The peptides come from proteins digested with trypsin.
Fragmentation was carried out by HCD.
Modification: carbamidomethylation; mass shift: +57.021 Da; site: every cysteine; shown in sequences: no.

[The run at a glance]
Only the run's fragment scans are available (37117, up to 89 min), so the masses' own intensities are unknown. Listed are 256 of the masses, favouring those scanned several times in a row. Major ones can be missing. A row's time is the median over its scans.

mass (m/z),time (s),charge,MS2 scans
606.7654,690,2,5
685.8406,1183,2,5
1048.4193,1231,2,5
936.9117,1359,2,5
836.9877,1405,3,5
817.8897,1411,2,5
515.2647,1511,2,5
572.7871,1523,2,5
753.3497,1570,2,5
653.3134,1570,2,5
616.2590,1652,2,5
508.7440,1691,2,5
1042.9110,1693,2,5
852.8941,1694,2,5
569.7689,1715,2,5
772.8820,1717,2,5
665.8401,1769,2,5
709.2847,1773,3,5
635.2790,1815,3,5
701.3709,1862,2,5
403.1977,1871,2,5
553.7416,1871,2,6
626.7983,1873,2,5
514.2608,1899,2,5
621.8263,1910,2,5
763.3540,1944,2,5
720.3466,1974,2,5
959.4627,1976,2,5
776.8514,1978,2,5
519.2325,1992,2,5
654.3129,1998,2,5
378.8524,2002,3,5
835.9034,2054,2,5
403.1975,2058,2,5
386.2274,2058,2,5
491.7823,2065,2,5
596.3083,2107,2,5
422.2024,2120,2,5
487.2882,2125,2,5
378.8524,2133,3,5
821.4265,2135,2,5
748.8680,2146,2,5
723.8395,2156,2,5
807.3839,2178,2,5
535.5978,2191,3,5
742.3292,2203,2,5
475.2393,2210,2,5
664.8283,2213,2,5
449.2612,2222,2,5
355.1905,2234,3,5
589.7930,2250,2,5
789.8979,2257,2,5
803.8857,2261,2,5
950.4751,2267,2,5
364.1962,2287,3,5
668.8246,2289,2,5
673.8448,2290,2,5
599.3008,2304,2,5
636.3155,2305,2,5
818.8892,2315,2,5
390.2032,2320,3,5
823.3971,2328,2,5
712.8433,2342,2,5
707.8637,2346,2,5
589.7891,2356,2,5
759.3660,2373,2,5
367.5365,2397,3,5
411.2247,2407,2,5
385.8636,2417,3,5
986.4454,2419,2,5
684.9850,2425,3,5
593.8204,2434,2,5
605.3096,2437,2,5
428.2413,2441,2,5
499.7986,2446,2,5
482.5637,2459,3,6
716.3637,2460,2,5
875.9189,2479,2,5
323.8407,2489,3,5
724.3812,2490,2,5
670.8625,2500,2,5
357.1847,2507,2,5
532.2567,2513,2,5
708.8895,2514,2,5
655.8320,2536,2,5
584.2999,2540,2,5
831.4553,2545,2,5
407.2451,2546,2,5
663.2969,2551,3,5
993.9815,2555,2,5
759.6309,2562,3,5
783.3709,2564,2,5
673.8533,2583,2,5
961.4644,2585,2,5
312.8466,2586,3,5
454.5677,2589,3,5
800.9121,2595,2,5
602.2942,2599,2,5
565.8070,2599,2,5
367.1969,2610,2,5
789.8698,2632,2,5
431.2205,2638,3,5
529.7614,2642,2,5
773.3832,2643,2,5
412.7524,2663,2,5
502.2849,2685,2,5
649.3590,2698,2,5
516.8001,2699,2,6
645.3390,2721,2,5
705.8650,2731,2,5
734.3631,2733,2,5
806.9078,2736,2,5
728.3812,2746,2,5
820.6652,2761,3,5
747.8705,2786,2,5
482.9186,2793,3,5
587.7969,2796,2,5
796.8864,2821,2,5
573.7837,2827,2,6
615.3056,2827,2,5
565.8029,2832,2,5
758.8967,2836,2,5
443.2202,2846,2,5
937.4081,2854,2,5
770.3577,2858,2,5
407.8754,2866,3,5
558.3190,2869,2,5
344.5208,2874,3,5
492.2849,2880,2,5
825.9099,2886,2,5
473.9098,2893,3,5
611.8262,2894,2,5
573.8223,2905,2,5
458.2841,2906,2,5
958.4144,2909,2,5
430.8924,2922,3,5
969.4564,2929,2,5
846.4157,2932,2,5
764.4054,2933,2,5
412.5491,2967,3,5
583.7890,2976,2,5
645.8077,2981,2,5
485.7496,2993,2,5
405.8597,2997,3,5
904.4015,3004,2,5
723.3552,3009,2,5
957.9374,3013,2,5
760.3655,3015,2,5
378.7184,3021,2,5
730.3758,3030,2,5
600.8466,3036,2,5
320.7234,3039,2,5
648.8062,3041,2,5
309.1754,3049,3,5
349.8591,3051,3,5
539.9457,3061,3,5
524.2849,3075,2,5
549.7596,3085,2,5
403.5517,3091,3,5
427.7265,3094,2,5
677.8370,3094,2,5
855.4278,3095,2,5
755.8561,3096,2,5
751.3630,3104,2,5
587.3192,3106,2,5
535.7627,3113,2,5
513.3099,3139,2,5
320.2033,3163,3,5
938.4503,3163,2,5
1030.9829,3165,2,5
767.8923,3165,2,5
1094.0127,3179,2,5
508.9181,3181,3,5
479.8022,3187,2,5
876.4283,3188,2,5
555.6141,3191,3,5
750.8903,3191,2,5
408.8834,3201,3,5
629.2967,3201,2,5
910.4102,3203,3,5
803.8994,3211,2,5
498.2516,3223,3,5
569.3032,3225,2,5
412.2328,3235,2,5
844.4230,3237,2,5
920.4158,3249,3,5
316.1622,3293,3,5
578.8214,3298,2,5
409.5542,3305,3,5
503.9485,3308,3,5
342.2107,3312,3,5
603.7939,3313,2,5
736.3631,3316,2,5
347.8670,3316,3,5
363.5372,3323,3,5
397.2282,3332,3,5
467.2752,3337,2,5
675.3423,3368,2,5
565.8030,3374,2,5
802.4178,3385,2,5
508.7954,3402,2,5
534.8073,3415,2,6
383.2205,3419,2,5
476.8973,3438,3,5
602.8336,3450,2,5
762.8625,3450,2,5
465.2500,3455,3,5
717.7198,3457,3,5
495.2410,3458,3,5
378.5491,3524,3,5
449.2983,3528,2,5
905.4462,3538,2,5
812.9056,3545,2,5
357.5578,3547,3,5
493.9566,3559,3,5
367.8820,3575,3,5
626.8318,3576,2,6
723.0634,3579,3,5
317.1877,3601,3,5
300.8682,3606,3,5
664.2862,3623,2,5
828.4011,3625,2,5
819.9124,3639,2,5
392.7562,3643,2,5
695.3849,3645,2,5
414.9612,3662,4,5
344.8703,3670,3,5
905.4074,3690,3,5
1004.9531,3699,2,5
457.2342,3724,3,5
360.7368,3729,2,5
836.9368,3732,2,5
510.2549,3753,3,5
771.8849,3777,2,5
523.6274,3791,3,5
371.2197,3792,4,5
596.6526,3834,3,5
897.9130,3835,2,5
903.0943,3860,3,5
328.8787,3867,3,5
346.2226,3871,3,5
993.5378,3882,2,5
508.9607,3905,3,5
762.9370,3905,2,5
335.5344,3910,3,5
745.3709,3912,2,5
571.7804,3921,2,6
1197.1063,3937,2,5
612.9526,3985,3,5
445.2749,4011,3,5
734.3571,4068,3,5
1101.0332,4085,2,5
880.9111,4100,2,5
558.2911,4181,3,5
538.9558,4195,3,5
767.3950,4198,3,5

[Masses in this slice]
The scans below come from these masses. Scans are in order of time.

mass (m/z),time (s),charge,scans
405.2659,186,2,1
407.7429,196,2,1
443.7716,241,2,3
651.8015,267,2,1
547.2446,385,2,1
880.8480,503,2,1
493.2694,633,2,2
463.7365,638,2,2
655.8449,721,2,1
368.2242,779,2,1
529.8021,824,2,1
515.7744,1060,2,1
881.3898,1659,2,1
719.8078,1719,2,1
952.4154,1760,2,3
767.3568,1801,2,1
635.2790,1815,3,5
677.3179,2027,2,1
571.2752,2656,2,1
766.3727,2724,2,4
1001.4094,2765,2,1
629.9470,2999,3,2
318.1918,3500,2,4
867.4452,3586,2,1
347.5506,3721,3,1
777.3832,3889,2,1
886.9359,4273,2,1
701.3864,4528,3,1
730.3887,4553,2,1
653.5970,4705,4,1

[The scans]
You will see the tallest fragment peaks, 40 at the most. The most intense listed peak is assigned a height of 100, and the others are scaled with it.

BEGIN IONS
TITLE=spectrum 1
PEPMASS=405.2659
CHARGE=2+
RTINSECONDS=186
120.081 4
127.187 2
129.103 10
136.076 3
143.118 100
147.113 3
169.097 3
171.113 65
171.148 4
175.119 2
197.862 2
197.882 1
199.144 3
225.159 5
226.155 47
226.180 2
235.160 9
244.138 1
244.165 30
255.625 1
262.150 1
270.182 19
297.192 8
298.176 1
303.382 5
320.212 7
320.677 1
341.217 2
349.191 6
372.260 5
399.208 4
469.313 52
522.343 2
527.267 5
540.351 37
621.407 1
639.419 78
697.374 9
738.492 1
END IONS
Likeliest peptide: LGVAPKPK (98%)
Ion assignments: [(129.103, "y(1)-18"), (143.118, "a(2)"), (147.113, "y(1)"), (169.097, "internal-AP"), (171.113, "b(2)"), (226.155, "y(2)-18"), (235.160, "y(4)^2"), (244.165, "y(2)"), (270.182, "b(3)"), (297.192, "internal-APK"), (320.212, "y(6)^2"), (341.217, "b(4)"), (372.260, "y(3)"), (469.313, "y(4)"), (540.351, "y(5)"), (639.419, "y(6)")]

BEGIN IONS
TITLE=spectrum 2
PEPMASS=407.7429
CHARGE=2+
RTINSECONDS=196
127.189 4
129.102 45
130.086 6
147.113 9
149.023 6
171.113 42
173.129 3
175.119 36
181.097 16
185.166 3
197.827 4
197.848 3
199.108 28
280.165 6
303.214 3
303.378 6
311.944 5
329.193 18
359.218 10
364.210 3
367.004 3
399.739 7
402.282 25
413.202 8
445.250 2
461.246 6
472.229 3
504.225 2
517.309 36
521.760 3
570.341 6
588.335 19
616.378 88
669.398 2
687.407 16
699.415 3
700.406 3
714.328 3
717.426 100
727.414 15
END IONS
Likeliest peptide: PTVDVKR (99%)
Ion assignments: [(171.113, "a(2)"), (175.119, "y(1)"), (181.097, "b(2)-18"), (199.108, "b(2)"), (280.165, "b(3)-18"), (303.214, "y(2)"), (359.218, "y(6)^2"), (402.282, "y(3)"), (413.202, "b(4)"), (517.309, "y(4)"), (616.378, "y(5)"), (699.415, "y(6)-18"), (700.406, "y(6)-17"), (717.426, "y(6)")]

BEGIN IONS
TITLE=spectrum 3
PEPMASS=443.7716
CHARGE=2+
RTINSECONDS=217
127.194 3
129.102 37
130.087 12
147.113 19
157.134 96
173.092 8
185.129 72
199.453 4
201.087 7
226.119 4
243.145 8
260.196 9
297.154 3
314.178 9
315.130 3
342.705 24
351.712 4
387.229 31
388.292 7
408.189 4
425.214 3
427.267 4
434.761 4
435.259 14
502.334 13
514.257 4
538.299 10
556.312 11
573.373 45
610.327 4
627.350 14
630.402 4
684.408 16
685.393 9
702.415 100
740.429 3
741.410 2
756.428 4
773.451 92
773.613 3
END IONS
Likeliest peptide: LAEANKLK (99%)
Ion assignments: [(129.102, "y(1)-18"), (130.087, "y(1)-17"), (147.113, "y(1)"), (157.134, "a(2)"), (173.092, "internal-AE-28"), (185.129, "b(2)"), (201.087, "internal-AE"), (243.145, "internal-NK"), (260.196, "y(2)"), (314.178, "b(6)^2"), (315.130, "internal-EAN"), (342.705, "y(6)-18^2"), (351.712, "y(6)^2"), (387.229, "y(7)^2"), (388.292, "y(3)"), (427.267, "internal-ANKL"), (435.259, "prec-17^2"), (502.334, "y(4)"), (573.373, "y(5)"), (627.350, "b(6)"), (684.408, "y(6)-18"), (685.393, "y(6)-17"), (702.415, "y(6)"), (740.429, "b(7)"), (756.428, "y(7)-17"), (773.451, "y(7)")]

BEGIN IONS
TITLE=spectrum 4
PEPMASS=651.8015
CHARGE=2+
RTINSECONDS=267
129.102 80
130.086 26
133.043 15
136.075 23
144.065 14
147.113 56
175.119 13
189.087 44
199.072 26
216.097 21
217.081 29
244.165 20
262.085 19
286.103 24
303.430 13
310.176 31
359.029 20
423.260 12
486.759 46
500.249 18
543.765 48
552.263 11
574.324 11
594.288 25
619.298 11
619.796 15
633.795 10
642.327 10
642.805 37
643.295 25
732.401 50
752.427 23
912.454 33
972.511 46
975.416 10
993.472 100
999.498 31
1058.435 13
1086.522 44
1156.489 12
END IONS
Likeliest peptide: DTSSCSNKLYK (99%)
Ion assignments: [(129.102, "y(1)-18"), (130.086, "y(1)-17"), (133.043, "imm. C(cam)"), (136.075, "imm. Y"), (147.113, "y(1)"), (189.087, "a(2)"), (199.072, "b(2)-18"), (217.081, "b(2)"), (286.103, "b(3)-18"), (310.176, "y(2)"), (423.260, "y(3)"), (500.249, "y(8)^2"), (543.765, "y(9)^2"), (594.288, "y(10)^2"), (752.427, "y(6)"), (912.454, "y(7)"), (975.416, "b(9)-18"), (999.498, "y(8)"), (1086.522, "y(9)"), (1156.489, "b(10)")]

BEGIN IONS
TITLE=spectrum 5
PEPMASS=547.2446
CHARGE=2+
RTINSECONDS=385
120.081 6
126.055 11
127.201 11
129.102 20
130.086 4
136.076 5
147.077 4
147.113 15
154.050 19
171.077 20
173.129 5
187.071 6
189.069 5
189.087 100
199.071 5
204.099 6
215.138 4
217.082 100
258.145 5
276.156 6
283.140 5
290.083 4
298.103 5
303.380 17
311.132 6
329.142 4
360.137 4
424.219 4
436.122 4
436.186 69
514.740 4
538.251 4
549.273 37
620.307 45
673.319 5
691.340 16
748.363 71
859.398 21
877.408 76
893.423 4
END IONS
Likeliest peptide: SEEGAAICEK (99%)
Ion assignments: [(129.102, "y(1)-18"), (130.086, "y(1)-17"), (147.113, "y(1)"), (187.071, "internal-EG"), (189.087, "a(2)"), (199.071, "b(2)-18"), (217.082, "b(2)"), (258.145, "y(2)-18"), (276.156, "y(2)"), (290.083, "internal-CE"), (436.186, "y(3)"), (549.273, "y(4)"), (620.307, "y(5)"), (691.340, "y(6)"), (748.363, "y(7)"), (859.398, "y(8)-18"), (877.408, "y(8)")]

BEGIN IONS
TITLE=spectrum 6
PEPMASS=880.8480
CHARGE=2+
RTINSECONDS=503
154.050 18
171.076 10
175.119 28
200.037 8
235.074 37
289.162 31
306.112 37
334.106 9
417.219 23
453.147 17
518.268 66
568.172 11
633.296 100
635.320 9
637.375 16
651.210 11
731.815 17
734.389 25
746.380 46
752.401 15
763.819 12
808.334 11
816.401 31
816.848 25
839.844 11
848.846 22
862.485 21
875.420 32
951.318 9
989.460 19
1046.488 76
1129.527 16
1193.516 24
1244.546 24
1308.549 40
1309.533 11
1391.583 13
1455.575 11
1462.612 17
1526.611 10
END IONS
Likeliest peptide: SMAM(+31.99)DM(+15.99)GNEIDTQNR (70%); else SM(+15.99)AM(+31.99)DMGNEIDTQNR (15%)
The peaks do not settle the modification site.
Ion assignments (best match): [(175.119, "y(1)"), (235.074, "internal-AM(+31.99)"), (289.162, "y(2)"), (417.219, "y(3)"), (453.147, "b(4)"), (518.268, "y(4)"), (568.172, "b(5)"), (633.296, "y(5)"), (651.210, "b(6)-64"), (746.380, "y(6)"), (848.846, "prec-64^2"), (875.420, "y(7)"), (951.318, "b(9)-64"), (989.460, "y(8)"), (1046.488, "y(9)"), (1129.527, "y(10)-64"), (1193.516, "y(10)"), (1244.546, "y(11)-64"), (1308.549, "y(11)")]

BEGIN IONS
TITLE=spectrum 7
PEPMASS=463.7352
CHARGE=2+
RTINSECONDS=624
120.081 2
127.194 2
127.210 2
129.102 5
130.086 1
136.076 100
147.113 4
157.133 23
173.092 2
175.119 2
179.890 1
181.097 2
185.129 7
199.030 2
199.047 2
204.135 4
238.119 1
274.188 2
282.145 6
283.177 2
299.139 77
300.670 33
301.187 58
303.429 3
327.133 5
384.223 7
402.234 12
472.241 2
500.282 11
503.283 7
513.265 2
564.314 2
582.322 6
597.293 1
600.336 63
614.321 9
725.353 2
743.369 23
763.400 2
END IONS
Likeliest peptide: YYPTTPGK (99%)
Ion assignments: [(129.102, "y(1)-18"), (130.086, "y(1)-17"), (136.076, "imm. Y"), (147.113, "y(1)"), (204.135, "y(2)"), (283.177, "y(3)-18"), (299.139, "a(2)"), (300.670, "y(6)^2"), (301.187, "y(3)"), (327.133, "b(2)"), (384.223, "y(4)-18"), (402.234, "y(4)"), (503.283, "y(5)"), (582.322, "y(6)-18"), (600.336, "y(6)"), (763.400, "y(7)")]

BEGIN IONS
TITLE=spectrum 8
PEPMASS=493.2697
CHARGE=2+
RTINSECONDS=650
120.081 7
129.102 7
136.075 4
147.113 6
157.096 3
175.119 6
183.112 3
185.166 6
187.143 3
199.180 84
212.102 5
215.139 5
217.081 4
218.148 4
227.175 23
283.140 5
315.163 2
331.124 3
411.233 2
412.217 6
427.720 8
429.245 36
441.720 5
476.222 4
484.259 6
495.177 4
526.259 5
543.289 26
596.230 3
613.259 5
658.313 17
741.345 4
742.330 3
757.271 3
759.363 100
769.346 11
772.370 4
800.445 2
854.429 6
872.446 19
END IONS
Likeliest peptide: LLTDNPNAK (99%)
Ion assignments: [(129.102, "y(1)-18"), (147.113, "y(1)"), (187.143, "internal-LT-28"), (199.180, "a(2)"), (212.102, "internal-NP"), (215.139, "internal-LT"), (217.081, "internal-TD"), (218.148, "y(2)"), (227.175, "b(2)"), (283.140, "internal-PNA"), (315.163, "y(3)-17"), (331.124, "internal-TDN"), (411.233, "y(4)-18"), (412.217, "y(4)-17"), (427.720, "y(8)-18^2"), (429.245, "y(4)"), (484.259, "prec-18^2"), (526.259, "y(5)-17"), (543.289, "y(5)"), (658.313, "y(6)"), (741.345, "y(7)-18"), (742.330, "y(7)-17"), (759.363, "y(7)"), (854.429, "y(8)-18"), (872.446, "y(8)")]

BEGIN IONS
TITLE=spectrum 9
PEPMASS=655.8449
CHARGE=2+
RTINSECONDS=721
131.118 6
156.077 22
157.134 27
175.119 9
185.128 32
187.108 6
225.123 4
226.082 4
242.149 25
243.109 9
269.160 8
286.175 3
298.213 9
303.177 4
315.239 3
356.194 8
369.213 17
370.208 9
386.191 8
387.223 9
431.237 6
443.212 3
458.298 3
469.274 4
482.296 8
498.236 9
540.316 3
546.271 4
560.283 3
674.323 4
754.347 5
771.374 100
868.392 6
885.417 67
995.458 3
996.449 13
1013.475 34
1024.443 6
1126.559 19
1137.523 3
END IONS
Likeliest peptide: AIIQNPNEQQR (99%)
Ion assignments: [(157.134, "a(2)"), (175.119, "y(1)"), (185.128, "b(2)"), (242.149, "internal-IQ"), (243.109, "internal-QN"), (298.213, "b(3)"), (303.177, "y(2)"), (356.194, "internal-IQN"), (386.191, "y(6)^2"), (431.237, "y(3)"), (443.212, "y(7)^2"), (469.274, "internal-IIQN"), (498.236, "y(8)-18^2"), (540.316, "b(5)"), (560.283, "y(4)"), (674.323, "y(5)"), (754.347, "y(6)-17"), (771.374, "y(6)"), (868.392, "y(7)-17"), (885.417, "y(7)"), (995.458, "y(8)-18"), (996.449, "y(8)-17"), (1013.475, "y(8)"), (1126.559, "y(9)")]

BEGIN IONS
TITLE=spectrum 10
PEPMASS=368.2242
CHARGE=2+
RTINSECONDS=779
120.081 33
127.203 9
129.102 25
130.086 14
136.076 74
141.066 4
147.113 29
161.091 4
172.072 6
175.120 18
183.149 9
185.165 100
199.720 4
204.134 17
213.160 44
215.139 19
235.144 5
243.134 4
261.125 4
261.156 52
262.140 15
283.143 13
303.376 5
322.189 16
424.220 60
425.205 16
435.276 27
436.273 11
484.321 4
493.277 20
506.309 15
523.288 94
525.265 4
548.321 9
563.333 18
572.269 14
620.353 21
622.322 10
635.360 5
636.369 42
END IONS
Likeliest peptide: VLVYGGK (99%)
Ion assignments: [(129.102, "y(1)-18"), (130.086, "y(1)-17"), (136.076, "imm. Y"), (147.113, "y(1)"), (185.165, "a(2)"), (204.134, "y(2)"), (213.160, "b(2)"), (261.156, "y(3)"), (424.220, "y(4)"), (523.288, "y(5)"), (636.369, "y(6)")]

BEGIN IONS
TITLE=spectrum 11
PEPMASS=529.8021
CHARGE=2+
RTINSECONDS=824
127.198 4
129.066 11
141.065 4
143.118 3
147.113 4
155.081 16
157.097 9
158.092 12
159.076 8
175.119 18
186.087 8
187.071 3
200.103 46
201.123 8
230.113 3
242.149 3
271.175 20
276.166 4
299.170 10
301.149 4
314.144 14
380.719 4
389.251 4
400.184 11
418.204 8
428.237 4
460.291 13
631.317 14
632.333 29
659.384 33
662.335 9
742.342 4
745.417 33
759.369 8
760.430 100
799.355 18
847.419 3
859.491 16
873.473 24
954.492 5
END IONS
Likeliest peptide: AGAVTQAALTR (99%)
Ion assignments: [(129.066, "b(2)"), (158.092, "y(1)-17"), (175.119, "y(1)"), (200.103, "b(3)"), (201.123, "internal-VT"), (230.113, "internal-TQ"), (271.175, "a(4)"), (276.166, "y(2)"), (299.170, "b(4)"), (301.149, "internal-TQA"), (380.719, "y(7)^2"), (389.251, "y(3)"), (460.291, "y(4)"), (659.384, "y(6)"), (760.430, "y(7)"), (859.491, "y(8)")]

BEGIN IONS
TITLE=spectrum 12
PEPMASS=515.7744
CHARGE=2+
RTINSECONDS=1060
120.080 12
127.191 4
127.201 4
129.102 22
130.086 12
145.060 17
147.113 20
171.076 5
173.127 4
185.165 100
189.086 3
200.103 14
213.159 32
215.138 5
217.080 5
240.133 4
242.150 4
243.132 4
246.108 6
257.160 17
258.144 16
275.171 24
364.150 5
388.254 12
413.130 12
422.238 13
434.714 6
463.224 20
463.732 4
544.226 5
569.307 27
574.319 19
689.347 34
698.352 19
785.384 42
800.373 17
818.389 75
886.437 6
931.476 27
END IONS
Likeliest peptide: VLEDADLQK (99%)
Ion assignments: [(129.102, "y(1)-18"), (130.086, "y(1)-17"), (147.113, "y(1)"), (185.165, "a(2)"), (213.159, "b(2)"), (215.138, "internal-LE-28"), (242.150, "internal-LQ"), (243.132, "internal-LE"), (257.160, "y(2)-18"), (258.144, "y(2)-17"), (275.171, "y(2)"), (388.254, "y(3)"), (574.319, "y(5)"), (689.347, "y(6)"), (800.373, "y(7)-18"), (818.389, "y(7)"), (931.476, "y(8)")]
Likely also present: SGTSEFFQK (2+), giving b(2) 145.060, b(3) 246.108, y(3) 422.238, y(4) 569.307, y(5) 698.352, y(6) 785.384

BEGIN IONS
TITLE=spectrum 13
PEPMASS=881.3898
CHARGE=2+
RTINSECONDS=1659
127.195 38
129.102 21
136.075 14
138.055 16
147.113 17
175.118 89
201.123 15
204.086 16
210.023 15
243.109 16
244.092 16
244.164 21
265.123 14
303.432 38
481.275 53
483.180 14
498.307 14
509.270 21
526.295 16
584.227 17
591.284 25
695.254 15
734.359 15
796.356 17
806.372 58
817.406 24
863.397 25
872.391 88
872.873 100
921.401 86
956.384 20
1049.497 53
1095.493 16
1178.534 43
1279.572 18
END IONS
Likeliest peptide: (-17.03)-QENQTEKDNTGPFDR (99%)
Ion assignments: [(175.118, "y(1)"), (243.109, "internal-NQ"), (244.092, "internal-EN"), (483.180, "b(4)"), (584.227, "b(5)"), (591.284, "y(5)"), (695.254, "b(6)-18"), (806.372, "y(7)"), (872.873, "prec-17^2"), (921.401, "y(8)"), (956.384, "b(8)"), (1049.497, "y(9)"), (1178.534, "y(10)"), (1279.572, "y(11)")]

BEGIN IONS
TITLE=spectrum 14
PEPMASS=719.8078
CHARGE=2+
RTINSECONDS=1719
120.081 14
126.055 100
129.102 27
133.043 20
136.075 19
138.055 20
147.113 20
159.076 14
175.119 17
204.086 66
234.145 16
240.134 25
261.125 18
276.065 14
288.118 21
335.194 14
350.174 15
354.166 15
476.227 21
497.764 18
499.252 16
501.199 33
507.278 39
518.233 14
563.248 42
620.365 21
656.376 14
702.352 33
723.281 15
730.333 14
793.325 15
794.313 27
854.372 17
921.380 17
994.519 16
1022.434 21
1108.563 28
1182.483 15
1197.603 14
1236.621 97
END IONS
Likeliest peptide: GTVCDLACPNGM(+15.99)K (90%)
Ion assignments: [(129.102, "y(1)-18"), (133.043, "imm. C(cam)"), (147.113, "y(1)"), (159.076, "b(2)"), (240.134, "b(3)-18"), (793.325, "y(7)")]

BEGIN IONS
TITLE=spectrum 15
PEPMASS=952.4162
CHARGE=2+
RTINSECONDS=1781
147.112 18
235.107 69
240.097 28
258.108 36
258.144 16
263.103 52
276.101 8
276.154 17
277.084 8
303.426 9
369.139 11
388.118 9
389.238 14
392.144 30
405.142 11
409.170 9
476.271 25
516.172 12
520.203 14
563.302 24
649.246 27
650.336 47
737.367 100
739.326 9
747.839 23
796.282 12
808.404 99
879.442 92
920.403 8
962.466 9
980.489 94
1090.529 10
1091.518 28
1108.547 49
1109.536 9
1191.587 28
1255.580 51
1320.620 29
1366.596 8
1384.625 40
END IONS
Likeliest peptide: DFEQEM(+15.99)QTAASSSSLEK (99%)
Ion assignments: [(147.112, "y(1)"), (235.107, "a(2)"), (240.097, "internal-EQ-18"), (258.108, "internal-EQ"), (258.144, "y(2)-18"), (263.103, "b(2)"), (276.101, "internal-M(+15.99)Q"), (276.154, "y(2)"), (277.084, "internal-EM(+15.99)"), (389.238, "y(3)"), (392.144, "b(3)"), (405.142, "internal-QEM(+15.99)"), (476.271, "y(4)"), (520.203, "b(4)"), (563.302, "y(5)"), (649.246, "b(5)"), (650.336, "y(6)"), (737.367, "y(7)"), (747.839, "y(14)-18^2"), (796.282, "b(6)"), (808.404, "y(8)"), (879.442, "y(9)"), (980.489, "y(10)"), (1090.529, "y(11)-18"), (1091.518, "y(11)-17"), (1108.547, "y(11)"), (1191.587, "y(12)-64"), (1255.580, "y(12)"), (1320.620, "y(13)-64"), (1384.625, "y(13)")]

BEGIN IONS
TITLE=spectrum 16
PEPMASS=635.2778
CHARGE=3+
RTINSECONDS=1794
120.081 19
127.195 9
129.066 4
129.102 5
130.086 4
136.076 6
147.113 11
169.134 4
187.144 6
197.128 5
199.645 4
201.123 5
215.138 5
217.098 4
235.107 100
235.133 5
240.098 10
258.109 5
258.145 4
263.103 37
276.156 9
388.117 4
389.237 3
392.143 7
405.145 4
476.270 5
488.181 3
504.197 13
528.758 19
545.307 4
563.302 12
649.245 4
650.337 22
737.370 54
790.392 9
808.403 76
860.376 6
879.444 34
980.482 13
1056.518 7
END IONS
Same neutral mass as scan 15, in a different charge state and at about the same time. The peaks in common include that scan's y(3), y(4), y(5), y(6), y(7), y(8), y(9) and y(10).
Likeliest peptide: DFEQEM(+15.99)QTAASSSSLEK (99%)
Ion assignments: [(120.081, "imm. F"), (129.102, "y(1)-18"), (130.086, "y(1)-17"), (147.113, "y(1)"), (201.123, "internal-SL"), (235.107, "a(2)"), (240.098, "internal-EQ-18"), (258.109, "internal-EQ"), (258.145, "y(2)-18"), (263.103, "b(2)"), (276.156, "y(2)"), (389.237, "y(3)"), (392.143, "b(3)"), (405.145, "internal-QEM(+15.99)"), (476.270, "y(4)"), (563.302, "y(5)"), (649.245, "b(5)"), (650.337, "y(6)"), (737.370, "y(7)"), (790.392, "y(8)-18"), (808.403, "y(8)"), (879.444, "y(9)"), (980.482, "y(10)")]

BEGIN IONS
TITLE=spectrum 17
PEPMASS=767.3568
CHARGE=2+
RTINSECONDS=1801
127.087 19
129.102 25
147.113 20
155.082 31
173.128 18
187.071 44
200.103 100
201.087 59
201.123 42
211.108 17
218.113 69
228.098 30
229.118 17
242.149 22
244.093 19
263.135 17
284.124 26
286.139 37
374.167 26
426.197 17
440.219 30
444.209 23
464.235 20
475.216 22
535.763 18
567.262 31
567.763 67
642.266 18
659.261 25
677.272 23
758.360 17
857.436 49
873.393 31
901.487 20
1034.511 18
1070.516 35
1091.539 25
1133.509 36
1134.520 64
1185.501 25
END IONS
Likeliest peptide: SSAQTSDPVGGESLQA (90%)
Ion assignments: [(200.103, "y(2)-18"), (201.087, "y(2)-17"), (218.113, "y(2)"), (228.098, "b(3)-18"), (244.093, "internal-GGE"), (374.167, "b(4)"), (475.216, "b(5)"), (659.261, "b(7)-18"), (677.272, "b(7)"), (857.436, "y(9)"), (873.393, "b(9)"), (1185.501, "b(13)-18")]

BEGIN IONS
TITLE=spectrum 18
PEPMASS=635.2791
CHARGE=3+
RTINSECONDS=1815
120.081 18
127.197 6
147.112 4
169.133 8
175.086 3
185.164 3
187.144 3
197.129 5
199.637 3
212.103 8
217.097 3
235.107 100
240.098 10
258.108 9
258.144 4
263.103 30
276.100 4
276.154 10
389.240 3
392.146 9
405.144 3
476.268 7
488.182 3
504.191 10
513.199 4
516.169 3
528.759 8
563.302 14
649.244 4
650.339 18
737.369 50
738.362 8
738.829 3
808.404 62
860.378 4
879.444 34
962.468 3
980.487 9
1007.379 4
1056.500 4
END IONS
The same neutral mass as scan 15, in a different charge state. Recurring here: scan 15's y(3), y(4), y(5), y(6), y(7), y(8), y(9) and y(10).
Likeliest peptide: DFEQEM(+15.99)QTAASSSSLEK (99%)
Ion assignments: [(120.081, "imm. F"), (147.112, "y(1)"), (235.107, "a(2)"), (240.098, "internal-EQ-18"), (258.108, "internal-EQ"), (258.144, "y(2)-18"), (263.103, "b(2)"), (276.100, "internal-M(+15.99)Q"), (276.154, "y(2)"), (389.240, "y(3)"), (392.146, "b(3)"), (405.144, "internal-QEM(+15.99)"), (476.268, "y(4)"), (563.302, "y(5)"), (649.244, "b(5)"), (650.339, "y(6)"), (737.369, "y(7)"), (808.404, "y(8)"), (879.444, "y(9)"), (962.468, "y(10)-18"), (980.487, "y(10)"), (1007.379, "b(8)-18")]

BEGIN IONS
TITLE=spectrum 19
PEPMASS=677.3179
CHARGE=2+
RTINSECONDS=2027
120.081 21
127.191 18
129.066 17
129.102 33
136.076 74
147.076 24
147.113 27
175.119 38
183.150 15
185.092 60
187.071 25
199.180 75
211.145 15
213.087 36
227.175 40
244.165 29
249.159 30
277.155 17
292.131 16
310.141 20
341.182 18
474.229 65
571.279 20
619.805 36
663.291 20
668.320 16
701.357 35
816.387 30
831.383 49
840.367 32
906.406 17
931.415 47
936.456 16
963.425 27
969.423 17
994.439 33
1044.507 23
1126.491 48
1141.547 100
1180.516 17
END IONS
Likeliest peptide: DPPLDDGAVPSDR (99%)
Ion assignments: [(129.066, "internal-GA"), (175.119, "y(1)"), (183.150, "internal-PL-28"), (185.092, "a(2)"), (211.145, "internal-PL"), (213.087, "b(2)"), (292.131, "b(3)-18"), (310.141, "b(3)"), (474.229, "y(4)"), (571.279, "y(11)^2"), (619.805, "y(12)^2"), (668.320, "prec-18^2"), (701.357, "y(7)"), (816.387, "y(8)"), (931.415, "y(9)"), (1044.507, "y(10)"), (1141.547, "y(11)")]

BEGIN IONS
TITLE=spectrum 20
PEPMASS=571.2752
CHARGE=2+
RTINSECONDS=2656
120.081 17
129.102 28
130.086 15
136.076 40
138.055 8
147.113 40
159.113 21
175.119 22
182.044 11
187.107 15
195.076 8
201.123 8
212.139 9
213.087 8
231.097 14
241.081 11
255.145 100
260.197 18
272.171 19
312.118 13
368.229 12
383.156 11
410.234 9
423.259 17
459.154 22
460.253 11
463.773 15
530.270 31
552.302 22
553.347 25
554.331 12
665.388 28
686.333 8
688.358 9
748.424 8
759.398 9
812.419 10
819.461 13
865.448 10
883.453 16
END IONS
Likeliest peptide: EEAM(+15.99)IEYLK (99%)
Ion assignments: [(129.102, "y(1)-18"), (130.086, "y(1)-17"), (136.076, "imm. Y"), (147.113, "y(1)"), (231.097, "a(2)"), (241.081, "b(2)-18"), (260.197, "y(2)"), (312.118, "b(3)-18"), (423.259, "y(3)"), (459.154, "b(4)-18"), (552.302, "y(4)"), (665.388, "y(5)"), (748.424, "y(6)-64"), (812.419, "y(6)"), (819.461, "y(7)-64"), (865.448, "y(7)-18"), (883.453, "y(7)")]

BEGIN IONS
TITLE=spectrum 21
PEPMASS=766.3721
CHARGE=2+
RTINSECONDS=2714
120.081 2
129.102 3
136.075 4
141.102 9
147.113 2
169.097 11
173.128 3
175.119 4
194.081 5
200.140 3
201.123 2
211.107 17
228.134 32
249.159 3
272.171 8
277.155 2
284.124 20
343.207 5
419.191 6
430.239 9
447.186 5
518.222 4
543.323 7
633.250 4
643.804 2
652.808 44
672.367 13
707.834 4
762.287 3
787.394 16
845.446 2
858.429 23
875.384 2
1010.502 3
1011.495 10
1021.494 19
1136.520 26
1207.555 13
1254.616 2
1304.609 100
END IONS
Likeliest peptide: VQPADYADEISAPR (99%)
Ion assignments: [(136.075, "imm. Y"), (141.102, "internal-PA-28"), (169.097, "internal-PA"), (173.128, "internal-IS-28"), (175.119, "y(1)"), (200.140, "a(2)"), (201.123, "internal-IS"), (211.107, "b(2)-17"), (228.134, "b(2)"), (272.171, "y(2)"), (284.124, "internal-PAD"), (343.207, "y(3)"), (430.239, "y(4)"), (447.186, "internal-PADY"), (518.222, "internal-PADYA"), (543.323, "y(5)"), (633.250, "internal-PADYAD"), (643.804, "y(12)-18^2"), (652.808, "y(12)^2"), (672.367, "y(6)"), (707.834, "y(13)-18^2"), (787.394, "y(7)"), (858.429, "y(8)"), (1021.494, "y(9)"), (1136.520, "y(10)"), (1207.555, "y(11)"), (1304.609, "y(12)")]

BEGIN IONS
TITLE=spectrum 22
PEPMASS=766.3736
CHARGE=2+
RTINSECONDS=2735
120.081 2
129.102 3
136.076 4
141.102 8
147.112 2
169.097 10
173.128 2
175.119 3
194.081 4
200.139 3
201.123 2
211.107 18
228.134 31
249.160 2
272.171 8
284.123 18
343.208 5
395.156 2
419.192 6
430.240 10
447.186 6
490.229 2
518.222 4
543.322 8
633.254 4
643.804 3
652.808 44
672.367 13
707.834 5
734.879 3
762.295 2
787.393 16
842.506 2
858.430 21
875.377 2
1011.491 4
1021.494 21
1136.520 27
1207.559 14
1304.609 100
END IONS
Same precursor as scan 21 and at about the same time. The peaks in common include scan 21's y(6), y(7), y(8), y(9), y(10), y(11), y(12) and y(12)^2.
Likeliest peptide: VQPADYADEISAPR (99%)
Ion assignments: [(136.076, "imm. Y"), (141.102, "internal-PA-28"), (169.097, "internal-PA"), (173.128, "internal-IS-28"), (175.119, "y(1)"), (200.139, "a(2)"), (201.123, "internal-IS"), (211.107, "b(2)-17"), (228.134, "b(2)"), (272.171, "y(2)"), (284.123, "internal-PAD"), (343.208, "y(3)"), (430.240, "y(4)"), (447.186, "internal-PADY"), (518.222, "internal-PADYA"), (543.322, "y(5)"), (633.254, "internal-PADYAD"), (643.804, "y(12)-18^2"), (652.808, "y(12)^2"), (672.367, "y(6)"), (707.834, "y(13)-18^2"), (787.393, "y(7)"), (858.430, "y(8)"), (1021.494, "y(9)"), (1136.520, "y(10)"), (1207.559, "y(11)"), (1304.609, "y(12)")]

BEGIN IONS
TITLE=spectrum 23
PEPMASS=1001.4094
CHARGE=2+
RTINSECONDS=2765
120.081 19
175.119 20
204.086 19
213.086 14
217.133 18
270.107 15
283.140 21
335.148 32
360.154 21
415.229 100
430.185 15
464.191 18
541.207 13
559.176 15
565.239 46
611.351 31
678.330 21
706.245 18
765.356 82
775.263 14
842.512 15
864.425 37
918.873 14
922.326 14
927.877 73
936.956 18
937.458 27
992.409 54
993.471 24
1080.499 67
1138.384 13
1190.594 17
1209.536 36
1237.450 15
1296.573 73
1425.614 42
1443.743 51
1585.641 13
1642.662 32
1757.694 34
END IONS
Likeliest peptide: FPDGCESESEVSLTECR (99%)
Ion assignments: [(120.081, "imm. F"), (175.119, "y(1)"), (213.086, "internal-PD"), (217.133, "a(2)"), (270.107, "internal-PDG"), (335.148, "y(2)"), (360.154, "b(3)"), (464.191, "y(3)"), (559.176, "internal-PDGCE"), (565.239, "y(4)"), (678.330, "y(5)"), (706.245, "b(6)"), (765.356, "y(6)"), (775.263, "b(7)-18"), (864.425, "y(7)"), (918.873, "y(16)-18^2"), (922.326, "b(8)"), (927.877, "y(16)^2"), (992.409, "prec-18^2"), (993.471, "y(8)"), (1080.499, "y(9)"), (1138.384, "b(10)"), (1209.536, "y(10)"), (1237.450, "b(11)"), (1296.573, "y(11)"), (1425.614, "y(12)"), (1585.641, "y(13)"), (1642.662, "y(14)"), (1757.694, "y(15)")]

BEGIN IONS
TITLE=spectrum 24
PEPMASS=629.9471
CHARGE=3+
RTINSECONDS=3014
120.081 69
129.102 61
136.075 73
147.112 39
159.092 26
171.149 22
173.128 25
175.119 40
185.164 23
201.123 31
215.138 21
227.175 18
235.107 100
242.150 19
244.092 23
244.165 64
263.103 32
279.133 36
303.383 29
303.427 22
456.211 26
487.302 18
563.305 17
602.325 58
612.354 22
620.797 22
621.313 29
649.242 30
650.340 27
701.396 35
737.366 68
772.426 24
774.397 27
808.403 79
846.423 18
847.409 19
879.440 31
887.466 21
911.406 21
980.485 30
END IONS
Against scan 16, the neutral mass is about 15.99 Da lighter. Recurring here: scan 16's b(5), y(1), y(5), y(6), y(7), y(8), y(9) and y(10).
Likeliest peptide: DFEQEMQTAASSSSLEK (99%)
Ion assignments: [(120.081, "imm. F"), (129.102, "y(1)-18"), (147.112, "y(1)"), (235.107, "a(2)"), (263.103, "b(2)"), (563.305, "y(5)"), (649.242, "b(5)"), (650.340, "y(6)"), (737.366, "y(7)"), (808.403, "y(8)"), (879.440, "y(9)"), (980.485, "y(10)")]

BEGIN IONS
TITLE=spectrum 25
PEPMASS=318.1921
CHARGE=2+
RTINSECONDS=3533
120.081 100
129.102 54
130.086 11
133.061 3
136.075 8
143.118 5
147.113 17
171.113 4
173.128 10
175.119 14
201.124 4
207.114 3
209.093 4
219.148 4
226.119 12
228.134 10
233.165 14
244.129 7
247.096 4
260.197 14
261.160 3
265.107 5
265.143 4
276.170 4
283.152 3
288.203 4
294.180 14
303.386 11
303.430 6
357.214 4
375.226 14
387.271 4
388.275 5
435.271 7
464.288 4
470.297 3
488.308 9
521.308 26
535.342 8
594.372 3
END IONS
Likeliest peptide: no confident match

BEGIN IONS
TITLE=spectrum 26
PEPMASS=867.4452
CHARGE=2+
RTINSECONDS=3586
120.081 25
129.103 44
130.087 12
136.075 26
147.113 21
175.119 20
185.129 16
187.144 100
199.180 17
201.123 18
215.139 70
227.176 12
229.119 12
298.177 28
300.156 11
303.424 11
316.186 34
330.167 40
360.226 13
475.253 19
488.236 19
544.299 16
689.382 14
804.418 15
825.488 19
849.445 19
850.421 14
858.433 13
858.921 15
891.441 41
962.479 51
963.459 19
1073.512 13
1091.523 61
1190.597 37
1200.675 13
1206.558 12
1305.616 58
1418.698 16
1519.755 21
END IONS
Likeliest peptide: TITLDVEASDTIDNVK (99%)
Ion assignments: [(129.103, "y(1)-18"), (130.087, "y(1)-17"), (147.113, "y(1)"), (187.144, "a(2)"), (201.123, "internal-LD-28"), (215.139, "b(2)"), (229.119, "internal-LD"), (298.177, "b(3)-18"), (300.156, "internal-VEA"), (316.186, "b(3)"), (330.167, "internal-TLD"), (360.226, "y(3)"), (475.253, "y(4)"), (544.299, "b(5)"), (689.382, "y(6)"), (804.418, "y(7)"), (858.433, "prec-18^2"), (858.921, "prec-17^2"), (891.441, "y(8)"), (962.479, "y(9)"), (1073.512, "y(10)-18"), (1091.523, "y(10)"), (1190.597, "y(11)"), (1305.616, "y(12)"), (1418.698, "y(13)"), (1519.755, "y(14)")]

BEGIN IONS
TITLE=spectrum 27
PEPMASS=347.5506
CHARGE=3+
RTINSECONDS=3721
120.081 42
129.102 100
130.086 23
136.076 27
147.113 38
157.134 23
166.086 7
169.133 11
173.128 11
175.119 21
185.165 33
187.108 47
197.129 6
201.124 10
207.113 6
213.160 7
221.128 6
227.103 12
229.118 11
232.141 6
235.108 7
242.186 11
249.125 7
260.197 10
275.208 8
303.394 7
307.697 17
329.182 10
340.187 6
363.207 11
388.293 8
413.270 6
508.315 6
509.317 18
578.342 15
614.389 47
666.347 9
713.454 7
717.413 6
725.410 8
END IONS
Likeliest peptide: VLDVPEIKK (99%)
Ion assignments: [(129.102, "y(1)-18"), (130.086, "y(1)-17"), (147.113, "y(1)"), (185.165, "a(2)"), (213.160, "b(2)"), (275.208, "y(2)"), (307.697, "y(5)^2"), (340.187, "internal-PEI"), (388.293, "y(3)"), (614.389, "y(5)"), (713.454, "y(6)")]

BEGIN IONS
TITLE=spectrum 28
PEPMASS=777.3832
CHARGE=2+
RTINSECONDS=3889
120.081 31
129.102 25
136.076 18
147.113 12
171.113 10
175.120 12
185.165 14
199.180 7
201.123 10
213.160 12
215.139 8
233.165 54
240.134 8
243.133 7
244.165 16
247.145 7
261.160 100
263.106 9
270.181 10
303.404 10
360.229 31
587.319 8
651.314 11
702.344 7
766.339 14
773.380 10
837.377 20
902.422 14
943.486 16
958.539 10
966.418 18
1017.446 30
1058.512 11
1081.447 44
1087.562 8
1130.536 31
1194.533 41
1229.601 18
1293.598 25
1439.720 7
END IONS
Likeliest peptide: IFVLDEADEM(+15.99)LSR (99%)
Ion assignments: [(120.081, "imm. F"), (175.120, "y(1)"), (185.165, "internal-VL-28"), (201.123, "internal-LS"), (213.160, "internal-VL"), (233.165, "a(2)"), (247.145, "internal-FV"), (261.160, "b(2)"), (360.229, "b(3)"), (587.319, "y(5)-64"), (651.314, "y(5)"), (702.344, "y(6)-64"), (766.339, "y(6)"), (773.380, "y(7)-64"), (837.377, "y(7)"), (902.422, "y(8)-64"), (966.418, "y(8)"), (1017.446, "y(9)-64"), (1081.447, "y(9)"), (1130.536, "y(10)-64"), (1194.533, "y(10)"), (1229.601, "y(11)-64"), (1293.598, "y(11)")]

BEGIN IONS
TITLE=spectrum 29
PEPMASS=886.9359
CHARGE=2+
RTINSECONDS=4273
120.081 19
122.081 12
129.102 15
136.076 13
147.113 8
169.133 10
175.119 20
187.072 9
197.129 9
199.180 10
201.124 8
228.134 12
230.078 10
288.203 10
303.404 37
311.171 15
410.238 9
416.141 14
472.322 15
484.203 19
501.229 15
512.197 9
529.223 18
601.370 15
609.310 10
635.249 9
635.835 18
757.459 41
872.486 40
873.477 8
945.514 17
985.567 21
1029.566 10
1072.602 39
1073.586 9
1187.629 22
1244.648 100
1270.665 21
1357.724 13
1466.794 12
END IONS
Likeliest peptide: ADDNLGDSLDGVEALIR (99%)
Ion assignments: [(175.119, "y(1)"), (187.072, "b(2)"), (201.124, "internal-SL"), (228.134, "internal-NL"), (230.078, "internal-DN"), (288.203, "y(2)"), (416.141, "b(4)"), (472.322, "y(4)"), (501.229, "a(5)"), (512.197, "b(5)-17"), (529.223, "b(5)"), (601.370, "y(5)"), (757.459, "y(7)"), (872.486, "y(8)"), (985.567, "y(9)"), (1072.602, "y(10)"), (1187.629, "y(11)"), (1244.648, "y(12)"), (1357.724, "y(13)")]

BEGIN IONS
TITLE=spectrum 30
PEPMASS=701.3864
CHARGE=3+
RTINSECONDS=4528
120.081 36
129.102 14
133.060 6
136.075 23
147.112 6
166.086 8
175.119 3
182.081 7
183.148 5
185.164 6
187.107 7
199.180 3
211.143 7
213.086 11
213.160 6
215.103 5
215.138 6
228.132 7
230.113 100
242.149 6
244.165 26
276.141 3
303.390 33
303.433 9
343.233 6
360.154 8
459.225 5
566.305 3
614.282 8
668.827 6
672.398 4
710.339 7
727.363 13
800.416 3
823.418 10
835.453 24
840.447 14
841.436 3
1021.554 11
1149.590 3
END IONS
Likeliest peptide: LNEQEILIQSVYETVVPK (99%)
Ion assignments: [(129.102, "y(1)-18"), (136.075, "imm. Y"), (147.112, "y(1)"), (228.132, "b(2)"), (244.165, "y(2)"), (343.233, "y(3)"), (566.305, "y(10)-18^2"), (614.282, "b(5)"), (672.398, "y(6)"), (710.339, "b(6)-17"), (727.363, "b(6)"), (823.418, "b(7)-17"), (835.453, "y(7)"), (840.447, "b(7)"), (1021.554, "y(9)")]

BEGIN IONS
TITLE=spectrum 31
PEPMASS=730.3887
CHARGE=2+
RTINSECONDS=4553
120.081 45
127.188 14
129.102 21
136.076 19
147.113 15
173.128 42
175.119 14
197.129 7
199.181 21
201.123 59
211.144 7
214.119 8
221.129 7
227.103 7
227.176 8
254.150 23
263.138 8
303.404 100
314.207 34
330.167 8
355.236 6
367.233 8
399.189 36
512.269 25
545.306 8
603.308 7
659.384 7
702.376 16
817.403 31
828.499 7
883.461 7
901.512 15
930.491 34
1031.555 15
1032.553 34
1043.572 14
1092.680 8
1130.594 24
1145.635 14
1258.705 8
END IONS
Likeliest peptide: (+42.01)-SSLSLLDVAVEER (99%)
Ion assignments: [(175.119, "y(1)"), (314.207, "internal-LSL"), (330.167, "b(3)"), (399.189, "b(4)-18"), (512.269, "b(5)-18"), (603.308, "y(5)"), (702.376, "y(6)"), (817.403, "y(7)"), (930.491, "y(8)"), (1043.572, "y(9)"), (1130.594, "y(10)")]

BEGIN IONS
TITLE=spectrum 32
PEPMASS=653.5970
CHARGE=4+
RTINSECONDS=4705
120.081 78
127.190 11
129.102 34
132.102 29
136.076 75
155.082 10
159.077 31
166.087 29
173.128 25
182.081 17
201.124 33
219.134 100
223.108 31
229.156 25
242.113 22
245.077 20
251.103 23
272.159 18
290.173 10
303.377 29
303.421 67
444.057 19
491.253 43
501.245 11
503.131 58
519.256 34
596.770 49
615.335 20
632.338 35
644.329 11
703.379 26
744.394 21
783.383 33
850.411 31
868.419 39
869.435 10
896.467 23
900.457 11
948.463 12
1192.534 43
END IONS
Likeliest peptide: no confident match

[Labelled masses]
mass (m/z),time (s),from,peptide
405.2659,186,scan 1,LGVAPKPK
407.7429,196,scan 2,PTVDVKR
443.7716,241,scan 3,LAEANKLK
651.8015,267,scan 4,DTSSCSNKLYK
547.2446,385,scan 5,SEEGAAICEK
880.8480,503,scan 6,SMAM(+31.99)DM(+15.99)GNEIDTQNR (site uncertain)
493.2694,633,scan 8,LLTDNPNAK
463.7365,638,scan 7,YYPTTPGK
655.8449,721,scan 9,AIIQNPNEQQR
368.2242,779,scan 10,VLVYGGK
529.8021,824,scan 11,AGAVTQAALTR
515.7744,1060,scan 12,VLEDADLQK
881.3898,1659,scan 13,(-17.03)-QENQTEKDNTGPFDR
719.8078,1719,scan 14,GTVCDLACPNGM(+15.99)K
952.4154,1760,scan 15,DFEQEM(+15.99)QTAASSSSLEK
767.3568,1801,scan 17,SSAQTSDPVGGESLQA
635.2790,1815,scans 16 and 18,DFEQEM(+15.99)QTAASSSSLEK
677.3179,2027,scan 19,DPPLDDGAVPSDR
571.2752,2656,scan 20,EEAM(+15.99)IEYLK
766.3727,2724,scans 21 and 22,VQPADYADEISAPR
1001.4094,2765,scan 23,FPDGCESESEVSLTECR
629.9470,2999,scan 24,DFEQEMQTAASSSSLEK
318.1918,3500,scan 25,unknown
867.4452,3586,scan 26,TITLDVEASDTIDNVK
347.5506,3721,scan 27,VLDVPEIKK
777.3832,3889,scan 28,IFVLDEADEM(+15.99)LSR
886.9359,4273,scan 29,ADDNLGDSLDGVEALIR
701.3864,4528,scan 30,LNEQEILIQSVYETVVPK
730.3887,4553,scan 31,(+42.01)-SSLSLLDVAVEER
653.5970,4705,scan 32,unknown